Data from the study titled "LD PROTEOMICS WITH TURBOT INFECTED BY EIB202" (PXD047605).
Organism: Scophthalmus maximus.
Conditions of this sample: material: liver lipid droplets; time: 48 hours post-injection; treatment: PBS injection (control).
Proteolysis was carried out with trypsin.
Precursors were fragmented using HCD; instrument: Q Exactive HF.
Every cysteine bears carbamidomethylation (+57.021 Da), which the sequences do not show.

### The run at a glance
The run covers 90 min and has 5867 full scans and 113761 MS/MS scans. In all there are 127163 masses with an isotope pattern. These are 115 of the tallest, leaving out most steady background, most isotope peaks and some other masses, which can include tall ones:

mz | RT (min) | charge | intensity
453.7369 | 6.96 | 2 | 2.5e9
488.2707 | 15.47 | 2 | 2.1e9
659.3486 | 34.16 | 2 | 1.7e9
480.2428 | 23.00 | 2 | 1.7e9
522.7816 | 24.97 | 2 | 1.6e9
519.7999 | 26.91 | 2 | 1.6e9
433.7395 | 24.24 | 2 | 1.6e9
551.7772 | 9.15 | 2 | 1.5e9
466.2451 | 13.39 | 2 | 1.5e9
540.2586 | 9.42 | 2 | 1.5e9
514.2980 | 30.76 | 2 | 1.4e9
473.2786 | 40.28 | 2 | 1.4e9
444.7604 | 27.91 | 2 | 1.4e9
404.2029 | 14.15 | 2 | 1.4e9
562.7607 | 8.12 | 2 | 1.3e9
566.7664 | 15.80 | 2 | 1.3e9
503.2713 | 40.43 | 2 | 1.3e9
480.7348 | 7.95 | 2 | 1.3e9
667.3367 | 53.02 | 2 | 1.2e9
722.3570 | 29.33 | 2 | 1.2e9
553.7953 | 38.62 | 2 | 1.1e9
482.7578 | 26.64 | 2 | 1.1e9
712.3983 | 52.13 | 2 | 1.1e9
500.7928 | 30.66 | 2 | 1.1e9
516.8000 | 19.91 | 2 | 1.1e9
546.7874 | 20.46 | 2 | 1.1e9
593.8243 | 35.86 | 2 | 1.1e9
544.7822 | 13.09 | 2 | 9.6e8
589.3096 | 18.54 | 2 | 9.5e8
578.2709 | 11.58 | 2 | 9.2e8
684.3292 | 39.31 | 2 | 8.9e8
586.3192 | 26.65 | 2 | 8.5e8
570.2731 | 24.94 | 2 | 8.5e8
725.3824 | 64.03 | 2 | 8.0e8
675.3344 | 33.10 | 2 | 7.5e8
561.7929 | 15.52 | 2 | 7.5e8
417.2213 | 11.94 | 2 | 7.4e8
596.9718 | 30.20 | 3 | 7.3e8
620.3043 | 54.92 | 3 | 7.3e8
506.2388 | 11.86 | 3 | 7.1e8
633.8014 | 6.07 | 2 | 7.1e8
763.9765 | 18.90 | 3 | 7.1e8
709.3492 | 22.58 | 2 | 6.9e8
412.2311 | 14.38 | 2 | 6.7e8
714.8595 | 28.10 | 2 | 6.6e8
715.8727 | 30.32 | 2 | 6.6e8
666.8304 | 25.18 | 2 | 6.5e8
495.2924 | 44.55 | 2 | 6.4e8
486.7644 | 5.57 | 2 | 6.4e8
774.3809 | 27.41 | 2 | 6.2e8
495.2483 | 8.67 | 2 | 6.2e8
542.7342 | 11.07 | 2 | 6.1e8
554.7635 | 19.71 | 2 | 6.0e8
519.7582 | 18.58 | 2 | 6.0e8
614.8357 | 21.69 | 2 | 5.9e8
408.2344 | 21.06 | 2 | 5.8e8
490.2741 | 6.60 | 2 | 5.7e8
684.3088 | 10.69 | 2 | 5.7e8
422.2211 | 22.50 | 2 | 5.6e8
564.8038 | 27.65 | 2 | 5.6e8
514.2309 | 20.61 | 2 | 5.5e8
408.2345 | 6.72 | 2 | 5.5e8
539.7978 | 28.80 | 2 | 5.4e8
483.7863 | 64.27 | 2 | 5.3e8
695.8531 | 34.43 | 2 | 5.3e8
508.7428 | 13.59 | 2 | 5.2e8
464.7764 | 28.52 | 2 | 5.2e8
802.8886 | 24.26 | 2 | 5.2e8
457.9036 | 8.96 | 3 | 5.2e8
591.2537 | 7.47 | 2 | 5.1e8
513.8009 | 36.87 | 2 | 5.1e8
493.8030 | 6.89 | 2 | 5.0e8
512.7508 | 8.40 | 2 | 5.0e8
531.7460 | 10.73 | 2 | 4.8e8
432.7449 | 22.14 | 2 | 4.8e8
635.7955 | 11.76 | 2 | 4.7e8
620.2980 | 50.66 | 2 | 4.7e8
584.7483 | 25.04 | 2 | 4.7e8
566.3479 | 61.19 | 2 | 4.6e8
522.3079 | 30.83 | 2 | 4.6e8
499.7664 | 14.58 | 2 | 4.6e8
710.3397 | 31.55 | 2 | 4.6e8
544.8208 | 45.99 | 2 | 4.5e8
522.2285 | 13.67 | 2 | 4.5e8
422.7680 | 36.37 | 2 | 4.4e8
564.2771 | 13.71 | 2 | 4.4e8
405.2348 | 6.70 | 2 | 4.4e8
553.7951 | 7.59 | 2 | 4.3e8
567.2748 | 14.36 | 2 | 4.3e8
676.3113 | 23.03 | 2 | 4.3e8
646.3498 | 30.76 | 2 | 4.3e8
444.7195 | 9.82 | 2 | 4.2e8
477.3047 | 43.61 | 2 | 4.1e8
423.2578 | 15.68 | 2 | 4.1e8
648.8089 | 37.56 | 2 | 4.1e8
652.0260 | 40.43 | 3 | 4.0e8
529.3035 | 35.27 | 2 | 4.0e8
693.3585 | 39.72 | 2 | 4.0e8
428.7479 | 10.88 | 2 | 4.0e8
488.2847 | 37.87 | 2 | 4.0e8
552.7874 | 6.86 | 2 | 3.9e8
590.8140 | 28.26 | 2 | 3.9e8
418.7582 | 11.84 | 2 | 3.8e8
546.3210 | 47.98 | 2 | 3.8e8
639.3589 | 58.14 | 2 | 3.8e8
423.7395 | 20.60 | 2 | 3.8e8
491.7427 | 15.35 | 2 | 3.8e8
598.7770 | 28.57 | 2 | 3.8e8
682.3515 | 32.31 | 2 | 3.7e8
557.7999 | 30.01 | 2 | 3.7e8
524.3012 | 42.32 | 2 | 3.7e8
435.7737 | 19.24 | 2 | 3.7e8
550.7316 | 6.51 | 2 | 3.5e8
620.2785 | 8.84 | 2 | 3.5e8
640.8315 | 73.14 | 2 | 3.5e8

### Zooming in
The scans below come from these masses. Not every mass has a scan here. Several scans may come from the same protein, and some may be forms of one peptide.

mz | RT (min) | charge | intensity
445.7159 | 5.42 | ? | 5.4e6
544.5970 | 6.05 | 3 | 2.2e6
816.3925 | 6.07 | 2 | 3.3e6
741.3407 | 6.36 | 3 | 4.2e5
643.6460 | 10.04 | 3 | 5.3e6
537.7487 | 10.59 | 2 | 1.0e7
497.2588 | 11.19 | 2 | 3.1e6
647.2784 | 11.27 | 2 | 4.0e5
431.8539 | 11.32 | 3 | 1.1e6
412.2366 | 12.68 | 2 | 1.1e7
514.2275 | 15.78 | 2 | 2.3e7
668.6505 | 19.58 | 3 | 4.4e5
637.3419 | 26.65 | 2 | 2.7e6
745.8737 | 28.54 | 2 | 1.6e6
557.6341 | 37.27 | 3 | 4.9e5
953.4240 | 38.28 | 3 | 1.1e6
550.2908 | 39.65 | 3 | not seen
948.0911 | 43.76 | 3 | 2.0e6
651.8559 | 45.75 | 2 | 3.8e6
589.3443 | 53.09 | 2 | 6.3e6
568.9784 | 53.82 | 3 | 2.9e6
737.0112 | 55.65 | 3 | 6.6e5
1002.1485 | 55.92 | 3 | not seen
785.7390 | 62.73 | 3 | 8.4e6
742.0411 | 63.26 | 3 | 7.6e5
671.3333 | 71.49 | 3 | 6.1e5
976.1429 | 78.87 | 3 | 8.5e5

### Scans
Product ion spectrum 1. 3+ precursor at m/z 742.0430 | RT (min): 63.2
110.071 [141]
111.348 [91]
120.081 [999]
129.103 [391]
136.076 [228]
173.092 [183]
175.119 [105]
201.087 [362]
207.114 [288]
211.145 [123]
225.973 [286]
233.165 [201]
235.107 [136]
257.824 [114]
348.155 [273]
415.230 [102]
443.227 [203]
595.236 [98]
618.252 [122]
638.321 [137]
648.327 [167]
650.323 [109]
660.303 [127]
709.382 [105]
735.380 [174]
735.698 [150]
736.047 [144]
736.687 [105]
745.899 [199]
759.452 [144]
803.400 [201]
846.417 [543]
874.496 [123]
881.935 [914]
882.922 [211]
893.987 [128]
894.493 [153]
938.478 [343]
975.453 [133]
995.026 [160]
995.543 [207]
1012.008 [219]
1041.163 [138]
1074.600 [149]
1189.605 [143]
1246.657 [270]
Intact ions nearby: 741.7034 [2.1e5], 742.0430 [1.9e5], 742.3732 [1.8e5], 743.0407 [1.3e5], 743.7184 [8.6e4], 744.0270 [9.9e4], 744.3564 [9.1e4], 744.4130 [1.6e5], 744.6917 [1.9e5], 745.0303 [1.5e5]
Proposed peptide: none found

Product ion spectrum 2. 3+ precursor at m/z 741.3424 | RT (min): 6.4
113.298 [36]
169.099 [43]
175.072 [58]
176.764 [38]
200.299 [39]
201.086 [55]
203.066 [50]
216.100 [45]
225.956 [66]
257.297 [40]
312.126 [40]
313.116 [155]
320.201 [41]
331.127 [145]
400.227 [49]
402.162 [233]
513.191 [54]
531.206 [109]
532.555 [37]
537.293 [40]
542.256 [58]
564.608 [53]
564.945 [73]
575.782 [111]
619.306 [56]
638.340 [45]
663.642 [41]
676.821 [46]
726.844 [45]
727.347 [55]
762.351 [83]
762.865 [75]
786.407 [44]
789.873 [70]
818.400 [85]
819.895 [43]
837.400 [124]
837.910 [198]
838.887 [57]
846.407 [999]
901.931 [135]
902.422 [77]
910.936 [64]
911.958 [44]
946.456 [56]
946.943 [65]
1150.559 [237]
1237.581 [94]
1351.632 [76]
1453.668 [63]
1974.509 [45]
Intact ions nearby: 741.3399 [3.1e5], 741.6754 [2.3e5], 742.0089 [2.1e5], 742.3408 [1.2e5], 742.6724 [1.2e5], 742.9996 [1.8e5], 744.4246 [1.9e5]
Proposed peptide: DSQAEPAATNSPANTETHGPAR
P(correct): 0.99
Peak identities: 400.227 [y_4]; 537.293 [y_5 +H]; 638.340 [y_6 +T]; 1150.559 [y_11]; 575.782 [y_11^2]; 1237.581 [y_12 +S]; 619.306 [y_12^2]; 1351.632 [y_13 +N]; 726.844 [y_14^2 +T]; 762.351 [y_15^2 +A]; 846.407 [y_17^2 +PA]; 910.936 [y_18^2 +E]; 946.456 [y_19^2 +A]; 203.066 [b_2 +DS]; 331.127 [b_3 +Q]; 402.162 [b_4 +A]; 531.206 [b_5 +E]; 837.400 [y_17-18^2]; 837.910 [y_17-17^2]; 901.931 [y_18-18^2]; 902.422 [y_18-17^2]; 313.116 [b_3-18]; 513.191 [b_5-18]; 175.072 [a_2]; 169.099 [int PA]; 201.086 [int AE]; 216.100 [int SQ]; 542.256 [int PAATNS]; 727.347 [y_14^2 iso1]

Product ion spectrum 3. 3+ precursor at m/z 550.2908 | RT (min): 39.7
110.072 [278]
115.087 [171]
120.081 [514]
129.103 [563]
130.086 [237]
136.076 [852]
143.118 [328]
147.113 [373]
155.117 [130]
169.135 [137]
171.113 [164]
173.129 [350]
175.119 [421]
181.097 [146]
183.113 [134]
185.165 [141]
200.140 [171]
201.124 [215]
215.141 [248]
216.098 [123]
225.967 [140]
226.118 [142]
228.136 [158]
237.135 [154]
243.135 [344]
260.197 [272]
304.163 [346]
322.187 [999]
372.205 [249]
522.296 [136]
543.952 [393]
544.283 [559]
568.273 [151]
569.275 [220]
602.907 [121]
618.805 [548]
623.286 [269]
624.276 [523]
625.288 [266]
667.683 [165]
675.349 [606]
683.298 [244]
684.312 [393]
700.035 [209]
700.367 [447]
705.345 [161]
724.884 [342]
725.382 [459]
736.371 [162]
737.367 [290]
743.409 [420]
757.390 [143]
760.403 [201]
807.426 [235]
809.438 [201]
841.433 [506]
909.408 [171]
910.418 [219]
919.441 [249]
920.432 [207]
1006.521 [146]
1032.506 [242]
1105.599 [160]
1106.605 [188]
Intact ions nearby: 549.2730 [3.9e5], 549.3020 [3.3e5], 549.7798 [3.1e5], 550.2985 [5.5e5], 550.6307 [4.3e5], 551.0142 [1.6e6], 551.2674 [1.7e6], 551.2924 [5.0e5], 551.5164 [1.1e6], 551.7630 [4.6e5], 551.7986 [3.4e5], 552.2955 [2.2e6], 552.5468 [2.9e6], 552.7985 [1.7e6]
Proposed peptide: LSTTLTLDVYETHR
P(correct): 0.40
Peak identities: 175.119 [y_1 +R]; 705.345 [y_5]; 919.441 [y_7 +DV]; 1032.506 [y_8 +L]; 724.884 [y_12^2]; 201.124 [b_2 +LS]; 183.113 [b_2-18]; 173.129 [a_2]; 544.283 [precursor-18^3]; 110.072 [H immonium]; 136.076 [Y immonium]; 725.382 [y_12^2 iso1]

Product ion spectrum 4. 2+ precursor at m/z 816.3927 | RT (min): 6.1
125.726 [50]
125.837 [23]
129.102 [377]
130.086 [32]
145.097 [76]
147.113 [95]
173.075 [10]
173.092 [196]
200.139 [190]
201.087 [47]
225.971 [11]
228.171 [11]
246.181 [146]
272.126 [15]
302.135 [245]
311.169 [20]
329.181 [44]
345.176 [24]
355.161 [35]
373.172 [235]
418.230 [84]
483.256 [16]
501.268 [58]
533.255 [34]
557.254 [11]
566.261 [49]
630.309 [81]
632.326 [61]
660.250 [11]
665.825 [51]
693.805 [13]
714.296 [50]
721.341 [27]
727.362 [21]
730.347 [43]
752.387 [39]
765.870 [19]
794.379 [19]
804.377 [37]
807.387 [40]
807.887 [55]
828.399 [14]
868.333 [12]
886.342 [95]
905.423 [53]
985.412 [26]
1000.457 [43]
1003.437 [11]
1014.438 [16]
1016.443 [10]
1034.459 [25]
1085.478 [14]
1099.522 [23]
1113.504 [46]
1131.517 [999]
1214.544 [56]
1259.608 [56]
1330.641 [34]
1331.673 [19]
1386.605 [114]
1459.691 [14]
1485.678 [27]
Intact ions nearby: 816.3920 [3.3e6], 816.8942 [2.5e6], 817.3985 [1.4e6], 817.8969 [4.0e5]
Proposed peptide: TAEAKPETGDVDGDVK
P(correct): 0.99
Peak identities: 147.113 [y_1 +K]; 246.181 [y_2 +V]; 418.230 [y_4 +GD]; 533.255 [y_5 +D]; 632.326 [y_6 +V]; 804.377 [y_8 +GD]; 905.423 [y_9 +T]; 1034.459 [y_10 +E]; 1131.517 [y_11 +P]; 566.261 [y_11^2]; 1259.608 [y_12 +K]; 630.309 [y_12^2]; 1330.641 [y_13 +A]; 665.825 [y_13^2]; 1459.691 [y_14 +E]; 730.347 [y_14^2]; 765.870 [y_15^2 +A]; 173.092 [b_2 +TA]; 302.135 [b_3 +E]; 373.172 [b_4 +A]; 501.268 [b_5 +K]; 727.362 [b_7 +PE]; 828.399 [b_8 +T]; 1000.457 [b_10 +GD]; 1099.522 [b_11 +V]; 1214.544 [b_12 +D]; 1386.605 [b_14 +GD]; 693.805 [b_14^2]; 1485.678 [b_15 +V]; 129.102 [y_1-18]; 130.086 [y_1-17]; 228.171 [y_2-18]; 1016.443 [y_10-18]; 1113.504 [y_11-18]; 557.254 [y_11-18^2]; 721.341 [y_14-18^2]; 355.161 [b_4-18]; 483.256 [b_5-18]; 145.097 [a_2]; 345.176 [a_4]; 807.387 [precursor-18^2]; 807.887 [precursor-17^2]; 200.139 [int AK]; 201.087 [int AE]; 272.126 [int AEA]; 311.169 [int EAK-18]; 329.181 [int EAK]

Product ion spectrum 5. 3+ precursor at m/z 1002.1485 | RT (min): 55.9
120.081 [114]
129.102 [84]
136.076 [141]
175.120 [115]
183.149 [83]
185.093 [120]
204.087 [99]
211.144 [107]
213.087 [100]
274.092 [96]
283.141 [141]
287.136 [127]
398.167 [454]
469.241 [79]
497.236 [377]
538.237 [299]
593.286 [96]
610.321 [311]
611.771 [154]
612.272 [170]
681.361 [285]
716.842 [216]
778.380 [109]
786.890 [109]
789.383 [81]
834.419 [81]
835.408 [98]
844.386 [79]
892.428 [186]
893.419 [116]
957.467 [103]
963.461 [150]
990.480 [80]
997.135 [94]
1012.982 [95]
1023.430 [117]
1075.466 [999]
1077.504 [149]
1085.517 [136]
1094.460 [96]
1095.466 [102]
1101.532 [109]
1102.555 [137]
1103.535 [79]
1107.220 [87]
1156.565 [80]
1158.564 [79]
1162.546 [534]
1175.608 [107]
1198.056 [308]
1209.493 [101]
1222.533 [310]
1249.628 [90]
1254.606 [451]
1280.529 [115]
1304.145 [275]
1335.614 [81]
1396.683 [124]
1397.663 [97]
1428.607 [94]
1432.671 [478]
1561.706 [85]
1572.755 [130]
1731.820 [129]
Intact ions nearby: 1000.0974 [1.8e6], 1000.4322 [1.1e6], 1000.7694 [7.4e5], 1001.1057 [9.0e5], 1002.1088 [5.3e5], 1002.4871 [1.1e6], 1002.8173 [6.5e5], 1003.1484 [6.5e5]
Proposed peptide: DPGQVLAPSDHGVGIEPIFPENTENSER
P(correct): 0.90
Peak identities: 175.120 [y_1 +R]; 1075.466 [y_9]; 538.237 [y_9^2]; 1222.533 [y_10 +F]; 611.771 [y_10^2]; 1335.614 [y_11 +I]; 1432.671 [y_12 +P]; 716.842 [y_12^2]; 1561.706 [y_13 +E]; 1731.820 [y_15 +GI]; 1012.982 [y_18^2 +HGV]; 1162.546 [y_21^2 +PSD]; 1198.056 [y_22^2 +A]; 1254.606 [y_23^2 +L]; 1304.145 [y_24^2 +V]; 1396.683 [y_26^2 +GQ]; 213.087 [b_2 +DP]; 398.167 [b_4 +GQ]; 497.236 [b_5 +V]; 610.321 [b_6 +L]; 681.361 [b_7 +A]; 1572.755 [b_16]; 786.890 [b_16^2]; 835.408 [b_17^2 +P]; 287.136 [y_2-17]; 593.286 [b_6-17]; 778.380 [b_16-17^2]; 185.093 [a_2]; 469.241 [a_5]; 183.149 [int PI-28]; 211.144 [int PI]; 283.141 [int PGQ]; 120.081 [F immonium]; 612.272 [y_10^2 iso1]

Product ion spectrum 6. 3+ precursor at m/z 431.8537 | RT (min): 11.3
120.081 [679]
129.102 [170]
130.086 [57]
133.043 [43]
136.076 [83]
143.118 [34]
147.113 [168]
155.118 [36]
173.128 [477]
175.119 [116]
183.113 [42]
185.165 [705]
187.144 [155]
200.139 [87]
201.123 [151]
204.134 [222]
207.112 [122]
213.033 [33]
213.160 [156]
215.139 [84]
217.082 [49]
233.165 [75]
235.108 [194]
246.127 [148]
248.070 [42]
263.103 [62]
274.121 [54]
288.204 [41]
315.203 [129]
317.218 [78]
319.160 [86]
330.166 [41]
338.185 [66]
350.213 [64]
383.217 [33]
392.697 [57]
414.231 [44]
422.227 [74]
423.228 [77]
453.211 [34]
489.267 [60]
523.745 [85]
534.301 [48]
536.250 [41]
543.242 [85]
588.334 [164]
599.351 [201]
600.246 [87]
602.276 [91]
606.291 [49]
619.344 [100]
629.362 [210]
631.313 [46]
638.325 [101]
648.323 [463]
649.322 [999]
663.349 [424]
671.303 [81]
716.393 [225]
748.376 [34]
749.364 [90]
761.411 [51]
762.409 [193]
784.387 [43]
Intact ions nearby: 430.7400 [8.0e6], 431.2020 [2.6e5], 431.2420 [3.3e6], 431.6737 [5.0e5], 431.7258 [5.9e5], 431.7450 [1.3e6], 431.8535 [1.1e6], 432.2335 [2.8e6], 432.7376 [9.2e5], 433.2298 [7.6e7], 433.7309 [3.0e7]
Proposed peptide: SCFDLQCHAR
P(correct): 0.90
Peak identities: 175.119 [y_1 +R]; 383.217 [y_3 +HA]; 543.242 [y_4 +C]; 671.303 [y_5 +Q]; 784.387 [y_6 +L]; 392.697 [y_6^2]; 523.745 [y_8^2 +FD]; 248.070 [b_2 +SC]; 120.081 [F immonium]; 133.043 [C(cam) immonium]

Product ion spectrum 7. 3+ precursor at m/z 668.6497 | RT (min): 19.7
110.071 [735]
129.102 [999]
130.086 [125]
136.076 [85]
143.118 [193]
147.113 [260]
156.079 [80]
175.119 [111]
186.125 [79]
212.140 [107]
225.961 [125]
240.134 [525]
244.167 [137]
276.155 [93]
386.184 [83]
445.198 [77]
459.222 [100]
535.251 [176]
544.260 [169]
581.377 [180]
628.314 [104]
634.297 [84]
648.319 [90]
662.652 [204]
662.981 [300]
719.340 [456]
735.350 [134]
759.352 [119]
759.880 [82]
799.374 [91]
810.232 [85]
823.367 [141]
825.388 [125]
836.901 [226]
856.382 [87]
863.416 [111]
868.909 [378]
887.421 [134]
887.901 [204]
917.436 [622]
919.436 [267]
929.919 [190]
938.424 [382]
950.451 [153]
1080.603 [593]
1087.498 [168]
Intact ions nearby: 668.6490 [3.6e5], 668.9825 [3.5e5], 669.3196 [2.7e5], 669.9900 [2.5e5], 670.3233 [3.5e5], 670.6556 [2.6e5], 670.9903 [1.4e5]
Proposed peptide: KTEEFDLSHPTPSQMEK
P(correct): 0.99
Peak identities: 147.113 [y_1 +K]; 276.155 [y_2 +E]; 535.251 [y_4 +QM]; 719.340 [y_6 +PS]; 917.436 [y_8 +PT]; 459.222 [y_8^2]; 823.367 [y_14^2]; 887.901 [y_15^2 +E]; 938.424 [y_16^2 +T]; 863.416 [b_7]; 950.451 [b_8 +S]; 1087.498 [b_9 +H]; 544.260 [b_9^2]; 735.350 [b_13^2]; 799.374 [b_14^2 +Q]; 129.102 [y_1-18]; 130.086 [y_1-17]; 929.919 [y_16-17^2]; 212.140 [b_2-18]; 634.297 [b_11-18^2]; 856.382 [b_15-17^2]; 662.652 [precursor-18^3]; 662.981 [precursor-17^3]; 110.071 [H immonium]

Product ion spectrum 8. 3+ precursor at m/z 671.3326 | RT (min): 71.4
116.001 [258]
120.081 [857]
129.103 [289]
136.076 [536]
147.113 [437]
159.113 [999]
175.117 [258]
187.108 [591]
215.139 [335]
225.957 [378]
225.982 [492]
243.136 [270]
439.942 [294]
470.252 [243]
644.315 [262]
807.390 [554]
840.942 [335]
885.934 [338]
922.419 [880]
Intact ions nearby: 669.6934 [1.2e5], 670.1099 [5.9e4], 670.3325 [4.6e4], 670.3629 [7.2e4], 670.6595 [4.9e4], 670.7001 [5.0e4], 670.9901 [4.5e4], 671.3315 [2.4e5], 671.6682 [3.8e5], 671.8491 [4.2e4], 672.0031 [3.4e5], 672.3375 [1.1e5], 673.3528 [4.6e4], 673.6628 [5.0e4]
Proposed peptide: unknown

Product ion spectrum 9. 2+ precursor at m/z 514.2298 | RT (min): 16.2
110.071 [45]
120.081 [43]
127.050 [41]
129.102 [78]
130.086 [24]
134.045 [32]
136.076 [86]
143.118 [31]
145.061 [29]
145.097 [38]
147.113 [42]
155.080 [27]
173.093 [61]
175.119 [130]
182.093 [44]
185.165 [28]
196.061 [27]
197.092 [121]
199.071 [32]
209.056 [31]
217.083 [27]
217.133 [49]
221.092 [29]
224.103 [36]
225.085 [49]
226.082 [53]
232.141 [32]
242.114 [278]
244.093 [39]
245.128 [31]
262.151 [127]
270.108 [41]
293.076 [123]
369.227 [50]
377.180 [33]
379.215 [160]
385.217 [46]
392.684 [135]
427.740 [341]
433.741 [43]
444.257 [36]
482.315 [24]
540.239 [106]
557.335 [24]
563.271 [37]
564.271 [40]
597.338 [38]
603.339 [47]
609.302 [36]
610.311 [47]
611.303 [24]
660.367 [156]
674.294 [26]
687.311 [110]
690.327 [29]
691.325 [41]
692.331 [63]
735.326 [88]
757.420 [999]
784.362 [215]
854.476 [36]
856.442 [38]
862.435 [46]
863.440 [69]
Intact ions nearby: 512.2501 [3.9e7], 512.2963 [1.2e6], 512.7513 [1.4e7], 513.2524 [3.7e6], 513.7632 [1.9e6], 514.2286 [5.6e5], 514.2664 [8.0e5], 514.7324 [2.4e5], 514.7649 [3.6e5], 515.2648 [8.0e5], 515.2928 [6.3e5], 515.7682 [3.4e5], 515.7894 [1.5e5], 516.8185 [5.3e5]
Proposed peptide: unassigned

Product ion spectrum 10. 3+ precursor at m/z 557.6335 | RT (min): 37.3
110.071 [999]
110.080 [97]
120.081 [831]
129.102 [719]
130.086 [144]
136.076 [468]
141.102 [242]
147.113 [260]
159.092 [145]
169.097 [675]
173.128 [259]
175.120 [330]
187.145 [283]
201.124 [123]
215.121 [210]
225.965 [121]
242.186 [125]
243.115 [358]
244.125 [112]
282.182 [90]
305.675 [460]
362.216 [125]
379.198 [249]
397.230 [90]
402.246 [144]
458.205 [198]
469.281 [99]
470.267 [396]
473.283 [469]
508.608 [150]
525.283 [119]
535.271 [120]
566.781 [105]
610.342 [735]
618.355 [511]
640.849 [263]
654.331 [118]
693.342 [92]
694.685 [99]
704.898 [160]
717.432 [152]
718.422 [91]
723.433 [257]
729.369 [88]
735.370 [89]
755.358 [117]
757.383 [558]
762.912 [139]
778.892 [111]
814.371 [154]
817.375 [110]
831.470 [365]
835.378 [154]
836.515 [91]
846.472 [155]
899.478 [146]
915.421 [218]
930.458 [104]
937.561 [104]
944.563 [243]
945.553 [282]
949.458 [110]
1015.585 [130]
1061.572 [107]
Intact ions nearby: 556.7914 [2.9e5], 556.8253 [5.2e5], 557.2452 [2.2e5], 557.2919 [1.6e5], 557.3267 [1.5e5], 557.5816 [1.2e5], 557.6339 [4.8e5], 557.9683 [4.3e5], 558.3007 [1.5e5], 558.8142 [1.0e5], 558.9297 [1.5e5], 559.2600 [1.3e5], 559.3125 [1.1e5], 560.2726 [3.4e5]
Proposed peptide: FDKDDITLIHAINR
P(correct): 0.99
Peak identities: 175.120 [y_1 +R]; 402.246 [y_3 +IN]; 473.283 [y_4 +A]; 610.342 [y_5 +H]; 305.675 [y_5^2]; 723.433 [y_6 +I]; 362.216 [y_6^2]; 836.515 [y_7 +L]; 937.561 [y_8 +T]; 469.281 [y_8^2]; 640.849 [y_11^2 +DDI]; 704.898 [y_12^2 +K]; 470.267 [y_12^3]; 508.608 [y_13^3 +D]; 835.378 [b_7]; 1061.572 [b_9 +LI]; 817.375 [b_7-18]; 930.458 [b_8-18]; 110.071 [H immonium]; 120.081 [F immonium]

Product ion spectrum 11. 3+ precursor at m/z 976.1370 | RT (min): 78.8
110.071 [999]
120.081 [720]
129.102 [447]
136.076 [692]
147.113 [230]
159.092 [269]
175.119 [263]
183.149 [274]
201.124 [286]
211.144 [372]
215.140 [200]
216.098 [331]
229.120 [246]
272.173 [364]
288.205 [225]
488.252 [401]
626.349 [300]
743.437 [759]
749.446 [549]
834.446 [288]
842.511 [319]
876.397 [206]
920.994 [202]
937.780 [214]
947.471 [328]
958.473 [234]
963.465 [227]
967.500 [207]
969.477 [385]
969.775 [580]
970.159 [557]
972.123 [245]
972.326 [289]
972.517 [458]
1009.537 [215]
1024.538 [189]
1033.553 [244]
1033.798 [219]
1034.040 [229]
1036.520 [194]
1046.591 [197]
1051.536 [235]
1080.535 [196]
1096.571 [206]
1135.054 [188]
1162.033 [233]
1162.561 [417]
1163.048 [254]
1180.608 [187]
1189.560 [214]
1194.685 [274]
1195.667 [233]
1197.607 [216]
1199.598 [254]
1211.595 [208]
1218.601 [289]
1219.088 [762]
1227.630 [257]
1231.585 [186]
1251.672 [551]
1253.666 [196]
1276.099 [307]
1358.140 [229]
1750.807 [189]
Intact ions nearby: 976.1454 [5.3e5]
Proposed peptide: LDSSSIYEELMENYPEYLPLHVQR via the M+1 peak
P(correct): 0.75
Could also be: LDSSSIYEELMEN[+0.9840]YPEYLPLHVQR (0.15)
Peak identities (best match): 175.119 [y_1 +R]; 749.446 [y_6]; 626.349 [y_10^2]; 1080.535 [y_17^2]; 1218.601 [y_19^2 +IY]; 229.120 [b_2 +LD]; 201.124 [a_2]; 110.071 [H immonium]; 136.076 [Y immonium]

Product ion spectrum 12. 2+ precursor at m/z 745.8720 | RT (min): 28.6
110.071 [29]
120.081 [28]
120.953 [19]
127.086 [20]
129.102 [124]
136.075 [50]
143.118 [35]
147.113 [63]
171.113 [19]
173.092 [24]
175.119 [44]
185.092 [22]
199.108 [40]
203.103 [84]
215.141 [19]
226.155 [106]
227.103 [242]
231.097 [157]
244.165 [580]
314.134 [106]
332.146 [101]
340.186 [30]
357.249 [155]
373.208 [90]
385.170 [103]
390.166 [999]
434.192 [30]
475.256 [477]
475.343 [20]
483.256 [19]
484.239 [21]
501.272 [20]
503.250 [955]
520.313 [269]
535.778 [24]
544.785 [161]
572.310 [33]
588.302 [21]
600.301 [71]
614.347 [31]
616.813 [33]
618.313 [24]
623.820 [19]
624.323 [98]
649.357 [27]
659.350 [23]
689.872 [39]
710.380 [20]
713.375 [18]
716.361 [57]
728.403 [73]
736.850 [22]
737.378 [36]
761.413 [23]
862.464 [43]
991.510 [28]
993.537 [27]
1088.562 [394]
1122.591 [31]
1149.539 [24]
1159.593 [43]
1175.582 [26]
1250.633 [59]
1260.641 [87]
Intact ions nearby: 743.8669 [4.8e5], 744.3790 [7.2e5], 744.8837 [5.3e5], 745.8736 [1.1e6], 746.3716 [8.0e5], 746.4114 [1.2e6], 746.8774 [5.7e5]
Proposed peptide: TETAPETFIQPEK
P(correct): 0.55
Could also be: TETAPETFIQEPK (0.45)
Peak identities (best match): 147.113 [y_1 +K]; 373.208 [y_3 +PE]; 501.272 [y_4 +Q]; 614.347 [y_5 +I]; 761.413 [y_6 +F]; 862.464 [y_7 +T]; 991.510 [y_8 +E]; 1088.562 [y_9 +P]; 544.785 [y_9^2]; 1159.593 [y_10 +A]; 1260.641 [y_11 +T]; 231.097 [b_2 +TE]; 332.146 [b_3 +T]; 129.102 [y_1-18]; 483.256 [y_4-18]; 484.239 [y_4-17]; 535.778 [y_9-18^2]; 314.134 [b_3-18]; 385.170 [b_4-18]; 203.103 [a_2]; 588.302 [int PETFI]; 716.361 [int PETFIQ]; 120.081 [F immonium]

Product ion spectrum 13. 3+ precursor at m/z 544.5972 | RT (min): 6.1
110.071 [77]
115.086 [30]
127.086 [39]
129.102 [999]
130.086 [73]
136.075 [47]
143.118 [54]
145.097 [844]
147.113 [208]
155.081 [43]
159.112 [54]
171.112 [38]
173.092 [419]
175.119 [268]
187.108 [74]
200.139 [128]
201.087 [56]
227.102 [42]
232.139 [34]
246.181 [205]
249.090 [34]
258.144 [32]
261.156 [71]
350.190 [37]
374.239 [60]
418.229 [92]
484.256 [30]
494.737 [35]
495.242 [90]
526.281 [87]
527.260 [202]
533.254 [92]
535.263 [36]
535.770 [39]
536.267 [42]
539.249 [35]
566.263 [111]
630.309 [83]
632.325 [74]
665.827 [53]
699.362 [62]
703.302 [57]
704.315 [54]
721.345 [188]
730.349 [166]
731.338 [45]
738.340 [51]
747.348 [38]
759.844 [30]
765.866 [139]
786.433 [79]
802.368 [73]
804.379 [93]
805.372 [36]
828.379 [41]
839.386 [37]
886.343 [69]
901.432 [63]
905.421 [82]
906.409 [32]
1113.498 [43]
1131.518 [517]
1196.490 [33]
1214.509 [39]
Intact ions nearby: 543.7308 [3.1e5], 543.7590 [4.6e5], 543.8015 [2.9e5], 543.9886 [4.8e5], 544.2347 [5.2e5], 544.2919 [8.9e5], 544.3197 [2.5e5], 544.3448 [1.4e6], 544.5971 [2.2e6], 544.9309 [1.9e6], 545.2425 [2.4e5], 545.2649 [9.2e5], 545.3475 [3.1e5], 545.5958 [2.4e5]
The same neutral mass as scan 4, at another charge and at about the same time. The peaks in common include scan 4's y_8, y_9, y_11, y_11^2, y_12^2, y_13^2, y_14^2 and y_15^2.
Proposed peptide: TAEAKPETGDVDGDVK
P(correct): 0.99
Peak identities: 147.113 [y_1 +K]; 246.181 [y_2 +V]; 418.229 [y_4 +GD]; 533.254 [y_5 +D]; 632.325 [y_6 +V]; 747.348 [y_7 +D]; 804.379 [y_8 +G]; 905.421 [y_9 +T]; 1131.518 [y_11 +PE]; 566.263 [y_11^2]; 630.309 [y_12^2 +K]; 665.827 [y_13^2 +A]; 730.349 [y_14^2 +E]; 765.866 [y_15^2 +A]; 173.092 [b_2 +TA]; 129.102 [y_1-18]; 130.086 [y_1-17]; 1113.498 [y_11-18]; 721.345 [y_14-18^2]; 155.081 [b_2-18]; 145.097 [a_2]; 200.139 [int AK]; 201.087 [int AE]; 227.102 [int PE]

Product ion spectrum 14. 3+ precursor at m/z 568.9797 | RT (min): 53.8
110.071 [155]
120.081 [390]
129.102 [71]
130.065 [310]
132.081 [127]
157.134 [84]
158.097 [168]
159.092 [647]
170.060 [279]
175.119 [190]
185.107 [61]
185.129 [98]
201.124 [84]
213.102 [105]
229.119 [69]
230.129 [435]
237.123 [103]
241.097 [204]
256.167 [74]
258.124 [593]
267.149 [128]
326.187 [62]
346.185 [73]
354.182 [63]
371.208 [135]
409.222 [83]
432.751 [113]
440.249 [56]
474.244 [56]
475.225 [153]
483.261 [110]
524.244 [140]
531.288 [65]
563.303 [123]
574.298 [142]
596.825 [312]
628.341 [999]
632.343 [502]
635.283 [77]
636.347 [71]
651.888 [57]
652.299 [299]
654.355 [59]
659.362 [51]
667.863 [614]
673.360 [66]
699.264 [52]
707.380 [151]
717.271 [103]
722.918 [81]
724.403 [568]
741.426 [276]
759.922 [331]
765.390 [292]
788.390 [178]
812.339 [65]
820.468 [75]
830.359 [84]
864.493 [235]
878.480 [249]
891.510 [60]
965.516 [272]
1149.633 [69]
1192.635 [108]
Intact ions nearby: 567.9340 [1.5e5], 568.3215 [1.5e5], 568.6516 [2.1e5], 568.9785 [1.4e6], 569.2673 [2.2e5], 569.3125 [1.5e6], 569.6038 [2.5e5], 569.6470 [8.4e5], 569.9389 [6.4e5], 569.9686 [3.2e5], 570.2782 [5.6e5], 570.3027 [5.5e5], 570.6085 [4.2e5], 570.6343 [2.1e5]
Proposed peptide: WALAAGGLSHLPNLER
P(correct): 0.99
Peak identities: 175.119 [y_1 +R]; 531.288 [y_4 +NLE]; 628.341 [y_5 +P]; 741.426 [y_6 +L]; 878.480 [y_7 +H]; 965.516 [y_8 +S]; 483.261 [y_8^2]; 1192.635 [y_11 +GGL]; 596.825 [y_11^2]; 632.343 [y_12^2 +A]; 667.863 [y_13^2 +A]; 724.403 [y_14^2 +L]; 759.922 [y_15^2 +A]; 258.124 [b_2 +WA]; 371.208 [b_3 +L]; 230.129 [a_2]; 563.303 [precursor-17^3]; 157.134 [int AL-28]; 185.129 [int AL]; 201.124 [int LS]; 256.167 [int ALA]; 110.071 [H immonium]; 159.092 [W immonium]
Likely also present: QQSEEDLLLQDFSR, 3+, precursor 569.94. Ions: 409.222 [y_3]; 524.244 [y_4]; 717.271 [b_6]; 765.390 [y_6]

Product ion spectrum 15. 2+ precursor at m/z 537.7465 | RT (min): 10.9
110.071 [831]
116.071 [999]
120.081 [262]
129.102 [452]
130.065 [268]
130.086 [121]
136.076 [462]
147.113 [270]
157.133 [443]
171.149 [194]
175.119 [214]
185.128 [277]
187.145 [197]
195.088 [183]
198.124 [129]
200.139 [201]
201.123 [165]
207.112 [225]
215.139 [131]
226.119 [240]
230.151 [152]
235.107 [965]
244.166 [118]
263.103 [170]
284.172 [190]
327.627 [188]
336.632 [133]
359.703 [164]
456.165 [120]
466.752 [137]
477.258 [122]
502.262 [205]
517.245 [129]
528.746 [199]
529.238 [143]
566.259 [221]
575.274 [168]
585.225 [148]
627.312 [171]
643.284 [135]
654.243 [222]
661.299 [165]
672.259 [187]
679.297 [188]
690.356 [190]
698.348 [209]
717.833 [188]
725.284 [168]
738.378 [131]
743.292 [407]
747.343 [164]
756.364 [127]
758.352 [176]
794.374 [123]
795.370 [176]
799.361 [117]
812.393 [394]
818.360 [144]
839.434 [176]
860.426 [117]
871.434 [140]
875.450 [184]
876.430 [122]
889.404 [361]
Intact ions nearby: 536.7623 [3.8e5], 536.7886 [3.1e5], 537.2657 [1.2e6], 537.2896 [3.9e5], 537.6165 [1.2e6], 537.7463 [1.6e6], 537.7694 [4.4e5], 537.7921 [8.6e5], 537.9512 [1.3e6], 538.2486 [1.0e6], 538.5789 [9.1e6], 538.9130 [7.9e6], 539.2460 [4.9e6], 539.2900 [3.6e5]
Proposed peptide: DFNADIDHK
P(correct): 0.99
Peak identities: 147.113 [y_1 +K]; 284.172 [y_2 +H]; 627.312 [y_5 +DID]; 698.348 [y_6 +A]; 812.393 [y_7 +N]; 263.103 [b_2 +DF]; 129.102 [y_1-18]; 130.086 [y_1-17]; 794.374 [y_7-18]; 795.370 [y_7-17]; 235.107 [a_2]; 528.746 [precursor-18^2]; 529.238 [precursor-17^2]; 110.071 [H immonium]; 120.081 [F immonium]

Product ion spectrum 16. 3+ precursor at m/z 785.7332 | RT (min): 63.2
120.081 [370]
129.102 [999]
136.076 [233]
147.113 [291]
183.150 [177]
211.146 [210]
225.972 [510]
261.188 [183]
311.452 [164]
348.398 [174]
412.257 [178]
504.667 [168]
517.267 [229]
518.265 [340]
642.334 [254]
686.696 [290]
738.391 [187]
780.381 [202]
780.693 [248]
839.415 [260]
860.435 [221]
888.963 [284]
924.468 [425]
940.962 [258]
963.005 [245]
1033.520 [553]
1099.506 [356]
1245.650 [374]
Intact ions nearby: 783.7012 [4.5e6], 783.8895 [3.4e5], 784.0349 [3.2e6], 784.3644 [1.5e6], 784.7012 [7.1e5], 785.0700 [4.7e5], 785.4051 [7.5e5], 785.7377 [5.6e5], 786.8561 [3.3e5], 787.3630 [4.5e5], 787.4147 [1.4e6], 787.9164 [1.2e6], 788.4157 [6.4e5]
Proposed peptide: no peptide assigned

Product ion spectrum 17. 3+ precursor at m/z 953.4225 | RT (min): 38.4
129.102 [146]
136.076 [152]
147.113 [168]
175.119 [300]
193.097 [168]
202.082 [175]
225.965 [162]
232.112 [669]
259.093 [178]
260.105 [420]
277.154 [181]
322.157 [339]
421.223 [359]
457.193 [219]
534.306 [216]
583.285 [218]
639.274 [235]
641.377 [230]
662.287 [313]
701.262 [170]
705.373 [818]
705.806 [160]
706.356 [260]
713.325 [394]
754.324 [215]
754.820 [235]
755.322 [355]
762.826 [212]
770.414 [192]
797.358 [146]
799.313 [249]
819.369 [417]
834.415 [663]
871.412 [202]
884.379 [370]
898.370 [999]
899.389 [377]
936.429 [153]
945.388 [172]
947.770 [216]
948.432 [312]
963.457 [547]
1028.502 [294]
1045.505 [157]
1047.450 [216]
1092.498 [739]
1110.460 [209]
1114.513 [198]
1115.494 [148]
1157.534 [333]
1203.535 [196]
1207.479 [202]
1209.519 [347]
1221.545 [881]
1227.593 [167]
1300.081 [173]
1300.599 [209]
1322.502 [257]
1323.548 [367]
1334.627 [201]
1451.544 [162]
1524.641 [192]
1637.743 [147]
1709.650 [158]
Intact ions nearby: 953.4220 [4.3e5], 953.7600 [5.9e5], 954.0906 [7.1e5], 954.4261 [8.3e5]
Proposed peptide: CVSEADHVPDVNSNLEEEEGNLVM[+15.9949]R
P(correct): 0.99
Peak identities: 175.119 [y_1 +R]; 322.157 [y_2 +M[+15.9949]]; 421.223 [y_3 +V]; 534.306 [y_4 +L]; 705.373 [y_6 +GN]; 834.415 [y_7 +E]; 963.457 [y_8 +E]; 1092.498 [y_9 +E]; 1221.545 [y_10 +E]; 1334.627 [y_11 +L]; 1300.081 [y_23^2]; 260.105 [b_2 +CV]; 799.313 [b_7]; 898.370 [b_8 +V]; 1110.460 [b_10 +PD]; 1209.519 [b_11 +V]; 1323.548 [b_12 +N]; 662.287 [b_12^2]; 705.806 [b_13^2 +S]; 1524.641 [b_14 +N]; 762.826 [b_14^2]; 1637.743 [b_15 +L]; 819.369 [b_15^2]; 641.377 [y_6-64]; 770.414 [y_7-64]; 1028.502 [y_9-64]; 1203.535 [y_10-18]; 754.324 [b_14-17^2]; 232.112 [a_2]; 202.082 [int NS]; 259.093 [int EE]; 754.820 [b_14-17^2 iso1]; 755.322 [b_14-17^2 iso2]

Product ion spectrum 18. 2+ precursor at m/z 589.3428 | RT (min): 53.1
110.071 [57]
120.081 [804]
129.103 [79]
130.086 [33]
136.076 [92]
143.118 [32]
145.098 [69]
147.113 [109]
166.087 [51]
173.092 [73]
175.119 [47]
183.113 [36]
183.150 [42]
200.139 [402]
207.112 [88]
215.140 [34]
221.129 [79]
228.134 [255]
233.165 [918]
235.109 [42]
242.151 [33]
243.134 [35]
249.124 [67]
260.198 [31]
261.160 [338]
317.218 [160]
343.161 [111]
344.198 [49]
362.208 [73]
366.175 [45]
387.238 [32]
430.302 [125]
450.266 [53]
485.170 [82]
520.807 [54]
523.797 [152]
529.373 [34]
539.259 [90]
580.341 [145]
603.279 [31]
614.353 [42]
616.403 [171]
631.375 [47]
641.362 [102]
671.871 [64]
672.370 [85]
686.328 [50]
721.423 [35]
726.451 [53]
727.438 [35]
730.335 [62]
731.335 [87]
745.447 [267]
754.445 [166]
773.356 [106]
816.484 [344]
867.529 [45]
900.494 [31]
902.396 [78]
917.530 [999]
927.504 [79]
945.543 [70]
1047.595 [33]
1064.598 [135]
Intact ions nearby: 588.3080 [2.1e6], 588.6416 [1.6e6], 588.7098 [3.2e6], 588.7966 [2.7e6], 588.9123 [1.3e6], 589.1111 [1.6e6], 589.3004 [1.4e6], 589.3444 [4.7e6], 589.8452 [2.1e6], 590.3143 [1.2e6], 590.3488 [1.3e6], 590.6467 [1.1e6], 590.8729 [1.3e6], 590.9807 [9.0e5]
Proposed peptide: LFTAESVIGLK
P(correct): 0.99
Peak identities: 147.113 [y_1 +K]; 260.198 [y_2 +L]; 317.218 [y_3 +G]; 430.302 [y_4 +I]; 529.373 [y_5 +V]; 616.403 [y_6 +S]; 745.447 [y_7 +E]; 816.484 [y_8 +A]; 917.530 [y_9 +T]; 1064.598 [y_10 +F]; 261.160 [b_2 +LF]; 362.208 [b_3 +T]; 129.103 [y_1-18]; 130.086 [y_1-17]; 727.438 [y_7-18]; 450.266 [y_9-18^2]; 523.797 [y_10-18^2]; 344.198 [b_3-18]; 233.165 [a_2]; 580.341 [precursor-18^2]; 145.098 [int TA-28]; 173.092 [int TA]; 221.129 [int FT-28]; 249.124 [int FT]; 120.081 [F immonium]
Likely also present: LREELLLESFSNYR, 3+, precursor 590.31. Ions: 175.119 [y_1]; 539.259 [y_4]; 641.362 [b_5]; 686.328 [y_5]; 754.445 [b_6]; 773.356 [y_6]; 867.529 [b_7]; 902.396 [y_7]

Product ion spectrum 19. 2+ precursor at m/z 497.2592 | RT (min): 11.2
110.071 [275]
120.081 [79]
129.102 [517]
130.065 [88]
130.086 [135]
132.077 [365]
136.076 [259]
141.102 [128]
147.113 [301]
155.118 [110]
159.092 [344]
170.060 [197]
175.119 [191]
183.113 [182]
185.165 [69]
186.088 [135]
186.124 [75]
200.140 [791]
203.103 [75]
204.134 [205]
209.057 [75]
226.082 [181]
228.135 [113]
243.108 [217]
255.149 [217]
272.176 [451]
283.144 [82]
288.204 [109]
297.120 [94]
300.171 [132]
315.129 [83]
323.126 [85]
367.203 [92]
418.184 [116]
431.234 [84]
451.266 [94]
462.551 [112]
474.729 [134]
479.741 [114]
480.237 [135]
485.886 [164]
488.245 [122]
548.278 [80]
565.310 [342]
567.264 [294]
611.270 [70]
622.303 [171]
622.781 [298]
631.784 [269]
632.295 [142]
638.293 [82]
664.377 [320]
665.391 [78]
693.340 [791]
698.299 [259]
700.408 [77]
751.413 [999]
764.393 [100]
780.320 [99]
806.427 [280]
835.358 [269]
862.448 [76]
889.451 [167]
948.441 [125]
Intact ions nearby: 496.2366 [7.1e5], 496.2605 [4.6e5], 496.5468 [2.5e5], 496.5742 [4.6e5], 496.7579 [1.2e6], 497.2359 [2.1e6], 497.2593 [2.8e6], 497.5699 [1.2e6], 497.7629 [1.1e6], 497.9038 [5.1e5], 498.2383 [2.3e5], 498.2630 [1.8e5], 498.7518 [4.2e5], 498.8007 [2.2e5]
Proposed peptide: NQSVNYLR
P(correct): 0.99
Peak identities: 175.119 [y_1 +R]; 288.204 [y_2 +L]; 451.266 [y_3 +Y]; 565.310 [y_4 +N]; 664.377 [y_5 +V]; 751.413 [y_6 +S]; 243.108 [b_2 +NQ]; 548.278 [y_4-17]; 367.203 [y_6-18^2]; 862.448 [y_7-17]; 431.234 [y_7-18^2]; 226.082 [b_2-17]; 136.076 [Y immonium]
Likely also present: NLEGQLHSDEYGK, 3+, precursor 497.24. Ions: 147.113 [y_1]; 204.134 [y_2]; 228.135 [b_2]; 611.270 [y_5]; 698.299 [y_6]; 835.358 [y_7]; 948.441 [y_8]

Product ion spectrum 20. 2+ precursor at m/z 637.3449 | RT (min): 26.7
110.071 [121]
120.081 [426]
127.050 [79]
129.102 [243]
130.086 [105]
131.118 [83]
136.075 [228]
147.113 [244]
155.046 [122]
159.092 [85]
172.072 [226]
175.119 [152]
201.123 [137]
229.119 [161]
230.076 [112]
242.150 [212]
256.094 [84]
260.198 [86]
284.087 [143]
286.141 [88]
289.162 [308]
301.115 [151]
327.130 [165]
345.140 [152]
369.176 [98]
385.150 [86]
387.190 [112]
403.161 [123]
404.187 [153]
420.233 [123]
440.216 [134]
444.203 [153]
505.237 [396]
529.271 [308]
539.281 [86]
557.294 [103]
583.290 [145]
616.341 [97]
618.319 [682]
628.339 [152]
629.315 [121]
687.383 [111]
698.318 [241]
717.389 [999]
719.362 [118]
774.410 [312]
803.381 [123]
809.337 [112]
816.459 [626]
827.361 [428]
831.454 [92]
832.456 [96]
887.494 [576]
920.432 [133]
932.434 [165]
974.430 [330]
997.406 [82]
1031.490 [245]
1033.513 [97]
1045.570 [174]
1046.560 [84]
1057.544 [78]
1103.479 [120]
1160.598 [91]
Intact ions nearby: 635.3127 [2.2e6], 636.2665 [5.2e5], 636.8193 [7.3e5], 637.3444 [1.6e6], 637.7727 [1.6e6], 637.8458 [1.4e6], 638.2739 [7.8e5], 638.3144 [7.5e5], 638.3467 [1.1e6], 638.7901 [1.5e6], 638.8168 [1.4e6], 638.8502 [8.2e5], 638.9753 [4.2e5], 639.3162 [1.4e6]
Proposed peptide: LDGTAVVLTN[+0.9840]GGR
P(correct): 0.99
Peak identities: 175.119 [y_1 +R]; 289.162 [y_3 +GG]; 404.187 [y_4 +N[+0.9840]]; 505.237 [y_5 +T]; 618.319 [y_6 +L]; 717.389 [y_7 +V]; 816.459 [y_8 +V]; 887.494 [y_9 +A]; 1045.570 [y_11 +GT]; 1160.598 [y_12 +D]; 229.119 [b_2 +LD]; 286.141 [b_3 +G]; 387.190 [b_4 +T]; 557.294 [b_6 +AV]; 369.176 [b_4-18]; 440.216 [b_5-18]; 539.281 [b_6-18]; 201.123 [a_2]; 628.339 [precursor-18^2]; 230.076 [int N[+0.9840]GG]; 345.140 [int DGTA]

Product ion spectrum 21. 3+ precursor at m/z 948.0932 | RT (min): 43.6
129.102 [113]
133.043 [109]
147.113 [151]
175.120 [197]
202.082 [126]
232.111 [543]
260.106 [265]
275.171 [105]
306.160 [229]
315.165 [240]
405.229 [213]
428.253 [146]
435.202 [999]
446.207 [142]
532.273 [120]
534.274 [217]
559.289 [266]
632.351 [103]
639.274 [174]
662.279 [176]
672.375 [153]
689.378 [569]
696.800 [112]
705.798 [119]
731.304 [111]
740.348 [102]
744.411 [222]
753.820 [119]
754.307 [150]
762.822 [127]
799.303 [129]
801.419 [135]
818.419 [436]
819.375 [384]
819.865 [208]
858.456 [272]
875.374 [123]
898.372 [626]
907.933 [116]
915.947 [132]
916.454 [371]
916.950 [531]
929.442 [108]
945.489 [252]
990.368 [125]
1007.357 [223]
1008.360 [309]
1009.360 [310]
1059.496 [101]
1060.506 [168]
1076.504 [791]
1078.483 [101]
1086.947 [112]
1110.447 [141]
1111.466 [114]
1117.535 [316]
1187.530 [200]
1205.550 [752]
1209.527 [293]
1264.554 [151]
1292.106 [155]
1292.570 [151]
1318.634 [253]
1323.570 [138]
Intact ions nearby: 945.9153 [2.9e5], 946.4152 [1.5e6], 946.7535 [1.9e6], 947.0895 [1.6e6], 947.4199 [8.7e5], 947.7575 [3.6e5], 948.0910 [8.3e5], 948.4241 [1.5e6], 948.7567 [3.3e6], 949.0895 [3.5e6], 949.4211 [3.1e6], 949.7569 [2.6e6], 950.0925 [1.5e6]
Compared with scan 17, this peptide measures about 15.99 Da lighter. Recurring here: scan 17's b_10, b_11, b_12, b_12^2, b_13^2, b_14^2, b_15^2 and y_1. Moved by the same mass: scan 17's y_2 to 306.160, y_3 to 405.229, y_6 to 689.378, y_7 to 818.419, y_9 to 1076.504.
Proposed peptide: CVSEADHVPDVNSNLEEEEGNLVMR
P(correct): 0.99
Peak identities: 175.120 [y_1 +R]; 306.160 [y_2 +M]; 405.229 [y_3 +V]; 632.351 [y_5 +NL]; 689.378 [y_6 +G]; 818.419 [y_7 +E]; 1076.504 [y_9 +EE]; 1205.550 [y_10 +E]; 1318.634 [y_11 +L]; 1292.106 [y_23^2]; 260.106 [b_2 +CV]; 799.303 [b_7]; 898.372 [b_8 +V]; 1110.447 [b_10 +PD]; 1209.527 [b_11 +V]; 1323.570 [b_12 +N]; 662.279 [b_12^2]; 705.798 [b_13^2 +S]; 762.822 [b_14^2 +N]; 819.375 [b_15^2 +L]; 929.442 [y_8-18]; 1187.530 [y_10-18]; 696.800 [b_13-18^2]; 753.820 [b_14-18^2]; 754.307 [b_14-17^2]; 875.374 [b_16-17^2]; 133.043 [a_1]; 232.111 [a_2]; 202.082 [int NS]; 315.165 [int SNL]

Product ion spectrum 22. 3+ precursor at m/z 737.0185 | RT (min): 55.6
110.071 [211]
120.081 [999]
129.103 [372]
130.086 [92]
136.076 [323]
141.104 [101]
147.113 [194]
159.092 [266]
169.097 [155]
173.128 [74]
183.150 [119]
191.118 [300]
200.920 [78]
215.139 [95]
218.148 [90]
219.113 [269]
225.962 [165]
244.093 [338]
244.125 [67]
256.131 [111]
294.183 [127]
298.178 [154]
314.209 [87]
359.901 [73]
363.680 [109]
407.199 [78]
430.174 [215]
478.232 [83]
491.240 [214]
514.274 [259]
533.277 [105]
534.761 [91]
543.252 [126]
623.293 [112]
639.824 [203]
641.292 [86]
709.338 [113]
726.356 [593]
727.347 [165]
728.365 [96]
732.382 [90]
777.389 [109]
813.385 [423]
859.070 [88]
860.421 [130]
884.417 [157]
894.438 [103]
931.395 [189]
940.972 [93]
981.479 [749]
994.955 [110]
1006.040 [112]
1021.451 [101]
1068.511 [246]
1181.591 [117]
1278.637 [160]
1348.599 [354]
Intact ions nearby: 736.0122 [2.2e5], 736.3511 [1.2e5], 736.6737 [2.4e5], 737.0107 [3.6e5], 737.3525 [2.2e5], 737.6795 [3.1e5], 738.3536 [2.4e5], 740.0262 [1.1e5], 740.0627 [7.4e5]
Proposed peptide: DQWLMEGAPLSPASPDGQGPR
P(correct): 0.99
Peak identities: 514.274 [y_5]; 726.356 [y_7 +PD]; 363.680 [y_7^2]; 813.385 [y_8 +S]; 407.199 [y_8^2]; 884.417 [y_9 +A]; 981.479 [y_10 +P]; 491.240 [y_10^2]; 1068.511 [y_11 +S]; 534.761 [y_11^2]; 1181.591 [y_12 +L]; 1278.637 [y_13 +P]; 639.824 [y_13^2]; 244.093 [b_2 +DQ]; 430.174 [b_3 +W]; 543.252 [b_4 +L]; 931.395 [b_8]; 709.338 [y_7-17]; 141.104 [int AP-28]; 169.097 [int AP]; 256.131 [int SPA]; 298.178 [int PLS]; 159.092 [W immonium]

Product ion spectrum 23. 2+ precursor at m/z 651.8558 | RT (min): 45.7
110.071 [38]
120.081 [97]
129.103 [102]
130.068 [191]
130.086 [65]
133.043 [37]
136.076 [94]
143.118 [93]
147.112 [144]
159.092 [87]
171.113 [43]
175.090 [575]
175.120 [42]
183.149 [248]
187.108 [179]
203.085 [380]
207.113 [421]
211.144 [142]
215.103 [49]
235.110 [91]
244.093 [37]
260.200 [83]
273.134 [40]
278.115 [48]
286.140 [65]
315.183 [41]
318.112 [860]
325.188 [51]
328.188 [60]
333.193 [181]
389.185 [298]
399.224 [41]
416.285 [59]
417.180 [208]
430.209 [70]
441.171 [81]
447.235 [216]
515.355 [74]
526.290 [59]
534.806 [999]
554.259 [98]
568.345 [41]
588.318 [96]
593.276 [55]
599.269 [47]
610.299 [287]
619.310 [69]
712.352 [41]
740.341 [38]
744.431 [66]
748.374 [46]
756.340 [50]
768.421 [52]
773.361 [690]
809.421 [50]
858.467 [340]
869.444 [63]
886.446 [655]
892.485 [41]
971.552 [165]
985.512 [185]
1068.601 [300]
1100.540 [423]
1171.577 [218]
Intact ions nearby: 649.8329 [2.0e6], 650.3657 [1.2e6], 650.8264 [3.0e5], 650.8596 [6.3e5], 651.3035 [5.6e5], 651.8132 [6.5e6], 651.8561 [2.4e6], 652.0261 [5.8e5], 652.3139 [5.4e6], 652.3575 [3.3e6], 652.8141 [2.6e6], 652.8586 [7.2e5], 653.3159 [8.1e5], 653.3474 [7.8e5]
Proposed peptide: SFPLNNDVGVLK
P(correct): 0.99
Peak identities: 147.112 [y_1 +K]; 260.200 [y_2 +L]; 416.285 [y_4 +GV]; 515.355 [y_5 +V]; 744.431 [y_7 +ND]; 858.467 [y_8 +N]; 971.552 [y_9 +L]; 1068.601 [y_10 +P]; 534.806 [y_10^2]; 235.110 [b_2 +SF]; 129.103 [y_1-18]; 130.086 [y_1-17]; 526.290 [y_10-17^2]; 207.113 [a_2]; 325.188 [int PLN]; 554.259 [int PLNND]; 120.081 [F immonium]
Likely also present: MADVIYYNWK, 2+, precursor 651.81. Ions: 203.085 [b_2]; 318.112 [b_3]; 333.193 [y_2]; 417.180 [b_4]; 447.235 [y_3]; 610.299 [y_4]; 773.361 [y_5]; 886.446 [y_6]; 985.512 [y_7]; 1100.540 [y_8]; 1171.577 [y_9]

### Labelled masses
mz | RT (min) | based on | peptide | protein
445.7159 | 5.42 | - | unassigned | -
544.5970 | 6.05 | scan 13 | TAEAKPETGDVDGDVK | Uncharacterized protein (A0A6A4SU94)
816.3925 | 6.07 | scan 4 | TAEAKPETGDVDGDVK | Uncharacterized protein (A0A6A4SU94)
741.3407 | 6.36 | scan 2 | DSQAEPAATNSPANTETHGPAR | Uncharacterized protein (A0A6A4SU94)
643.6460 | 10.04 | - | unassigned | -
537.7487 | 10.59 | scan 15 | DFNADIDHK | Uncharacterized protein (A0A6A4SU94)
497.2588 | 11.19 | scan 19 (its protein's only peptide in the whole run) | NQSVNYLR | Ras-related GTP-binding protein (A0A6A4T1K8) (rests on one peptide)
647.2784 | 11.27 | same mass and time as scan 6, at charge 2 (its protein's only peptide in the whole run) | SCFDLQCHAR | Glycine--tRNA ligase (A0A8D3ARI9) (rests on one peptide)
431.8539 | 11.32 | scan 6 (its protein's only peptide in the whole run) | SCFDLQCHAR | Glycine--tRNA ligase (A0A8D3ARI9) (rests on one peptide)
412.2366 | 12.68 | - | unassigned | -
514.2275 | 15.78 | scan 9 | unassigned | -
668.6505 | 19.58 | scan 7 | KTEEFDLSHPTPSQMEK | tpp2
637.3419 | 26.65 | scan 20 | LDGTAVVLTN[+0.9840]GGR | Uncharacterized protein (A0A6A4SU94)
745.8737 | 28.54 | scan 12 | TETAPETFIQPEK (uncertain) | Uncharacterized protein (A0A6A4SU94), if the peptide is right
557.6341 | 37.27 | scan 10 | FDKDDITLIHAINR | Uncharacterized protein (A0A6A4THK1)
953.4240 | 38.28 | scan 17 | CVSEADHVPDVNSNLEEEEGNLVM[+15.9949]R | Uncharacterized protein (A0A6A4SU94)
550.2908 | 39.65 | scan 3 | LSTTLTLDVYETHR (only a guess) | tpp2, if the peptide is right
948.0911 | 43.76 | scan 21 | CVSEADHVPDVNSNLEEEEGNLVMR | Uncharacterized protein (A0A6A4SU94)
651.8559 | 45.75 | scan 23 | SFPLNNDVGVLK | Coatomer subunit delta (A0A2U9B3G3)
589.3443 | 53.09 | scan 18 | LFTAESVIGLK | Coatomer subunit delta (A0A2U9B3G3)
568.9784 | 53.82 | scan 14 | WALAAGGLSHLPNLER | Uncharacterized protein (A0A6A4SU94)
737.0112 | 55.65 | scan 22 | DQWLMEGAPLSPASPDGQGPR | Uncharacterized protein (A0A6A4SU94)
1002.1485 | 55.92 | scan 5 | DPGQVLAPSDHGVGIEPIFPENTENSER | tpp2
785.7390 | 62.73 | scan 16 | unassigned | -
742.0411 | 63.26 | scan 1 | unassigned | -
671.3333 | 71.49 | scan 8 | unassigned | -
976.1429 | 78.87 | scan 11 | LDSSSIYEELMENYPEYLPLHVQR via the M+1 peak (uncertain) | tpp2

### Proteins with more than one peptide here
- Scans 2, 4, 13, 14, 15, 17, 20, 21 and 22: 7 peptides of Uncharacterized protein (F2P81_010407, A0A6A4SU94). These scans cover residues 247-267, 350-371, 403-427, 499-514, 616-637 and 746-761 of its 939 residues. Scan 12 may belong here too.
- Scans 5, 7 and 11: 3 peptides of Tripeptidyl-peptidase 2 (tpp2, A0A8D3CCI2). These scans cover residues 152-168, 577-604 and 1089-1112 of its 1330 residues. Scan 3 may belong here too.
- Scans 18 and 23: 2 peptides of Coatomer subunit delta (F2P81_017018, A0A2U9B3G3). These scans cover residues 336-346 and 351-362 of its 510 residues.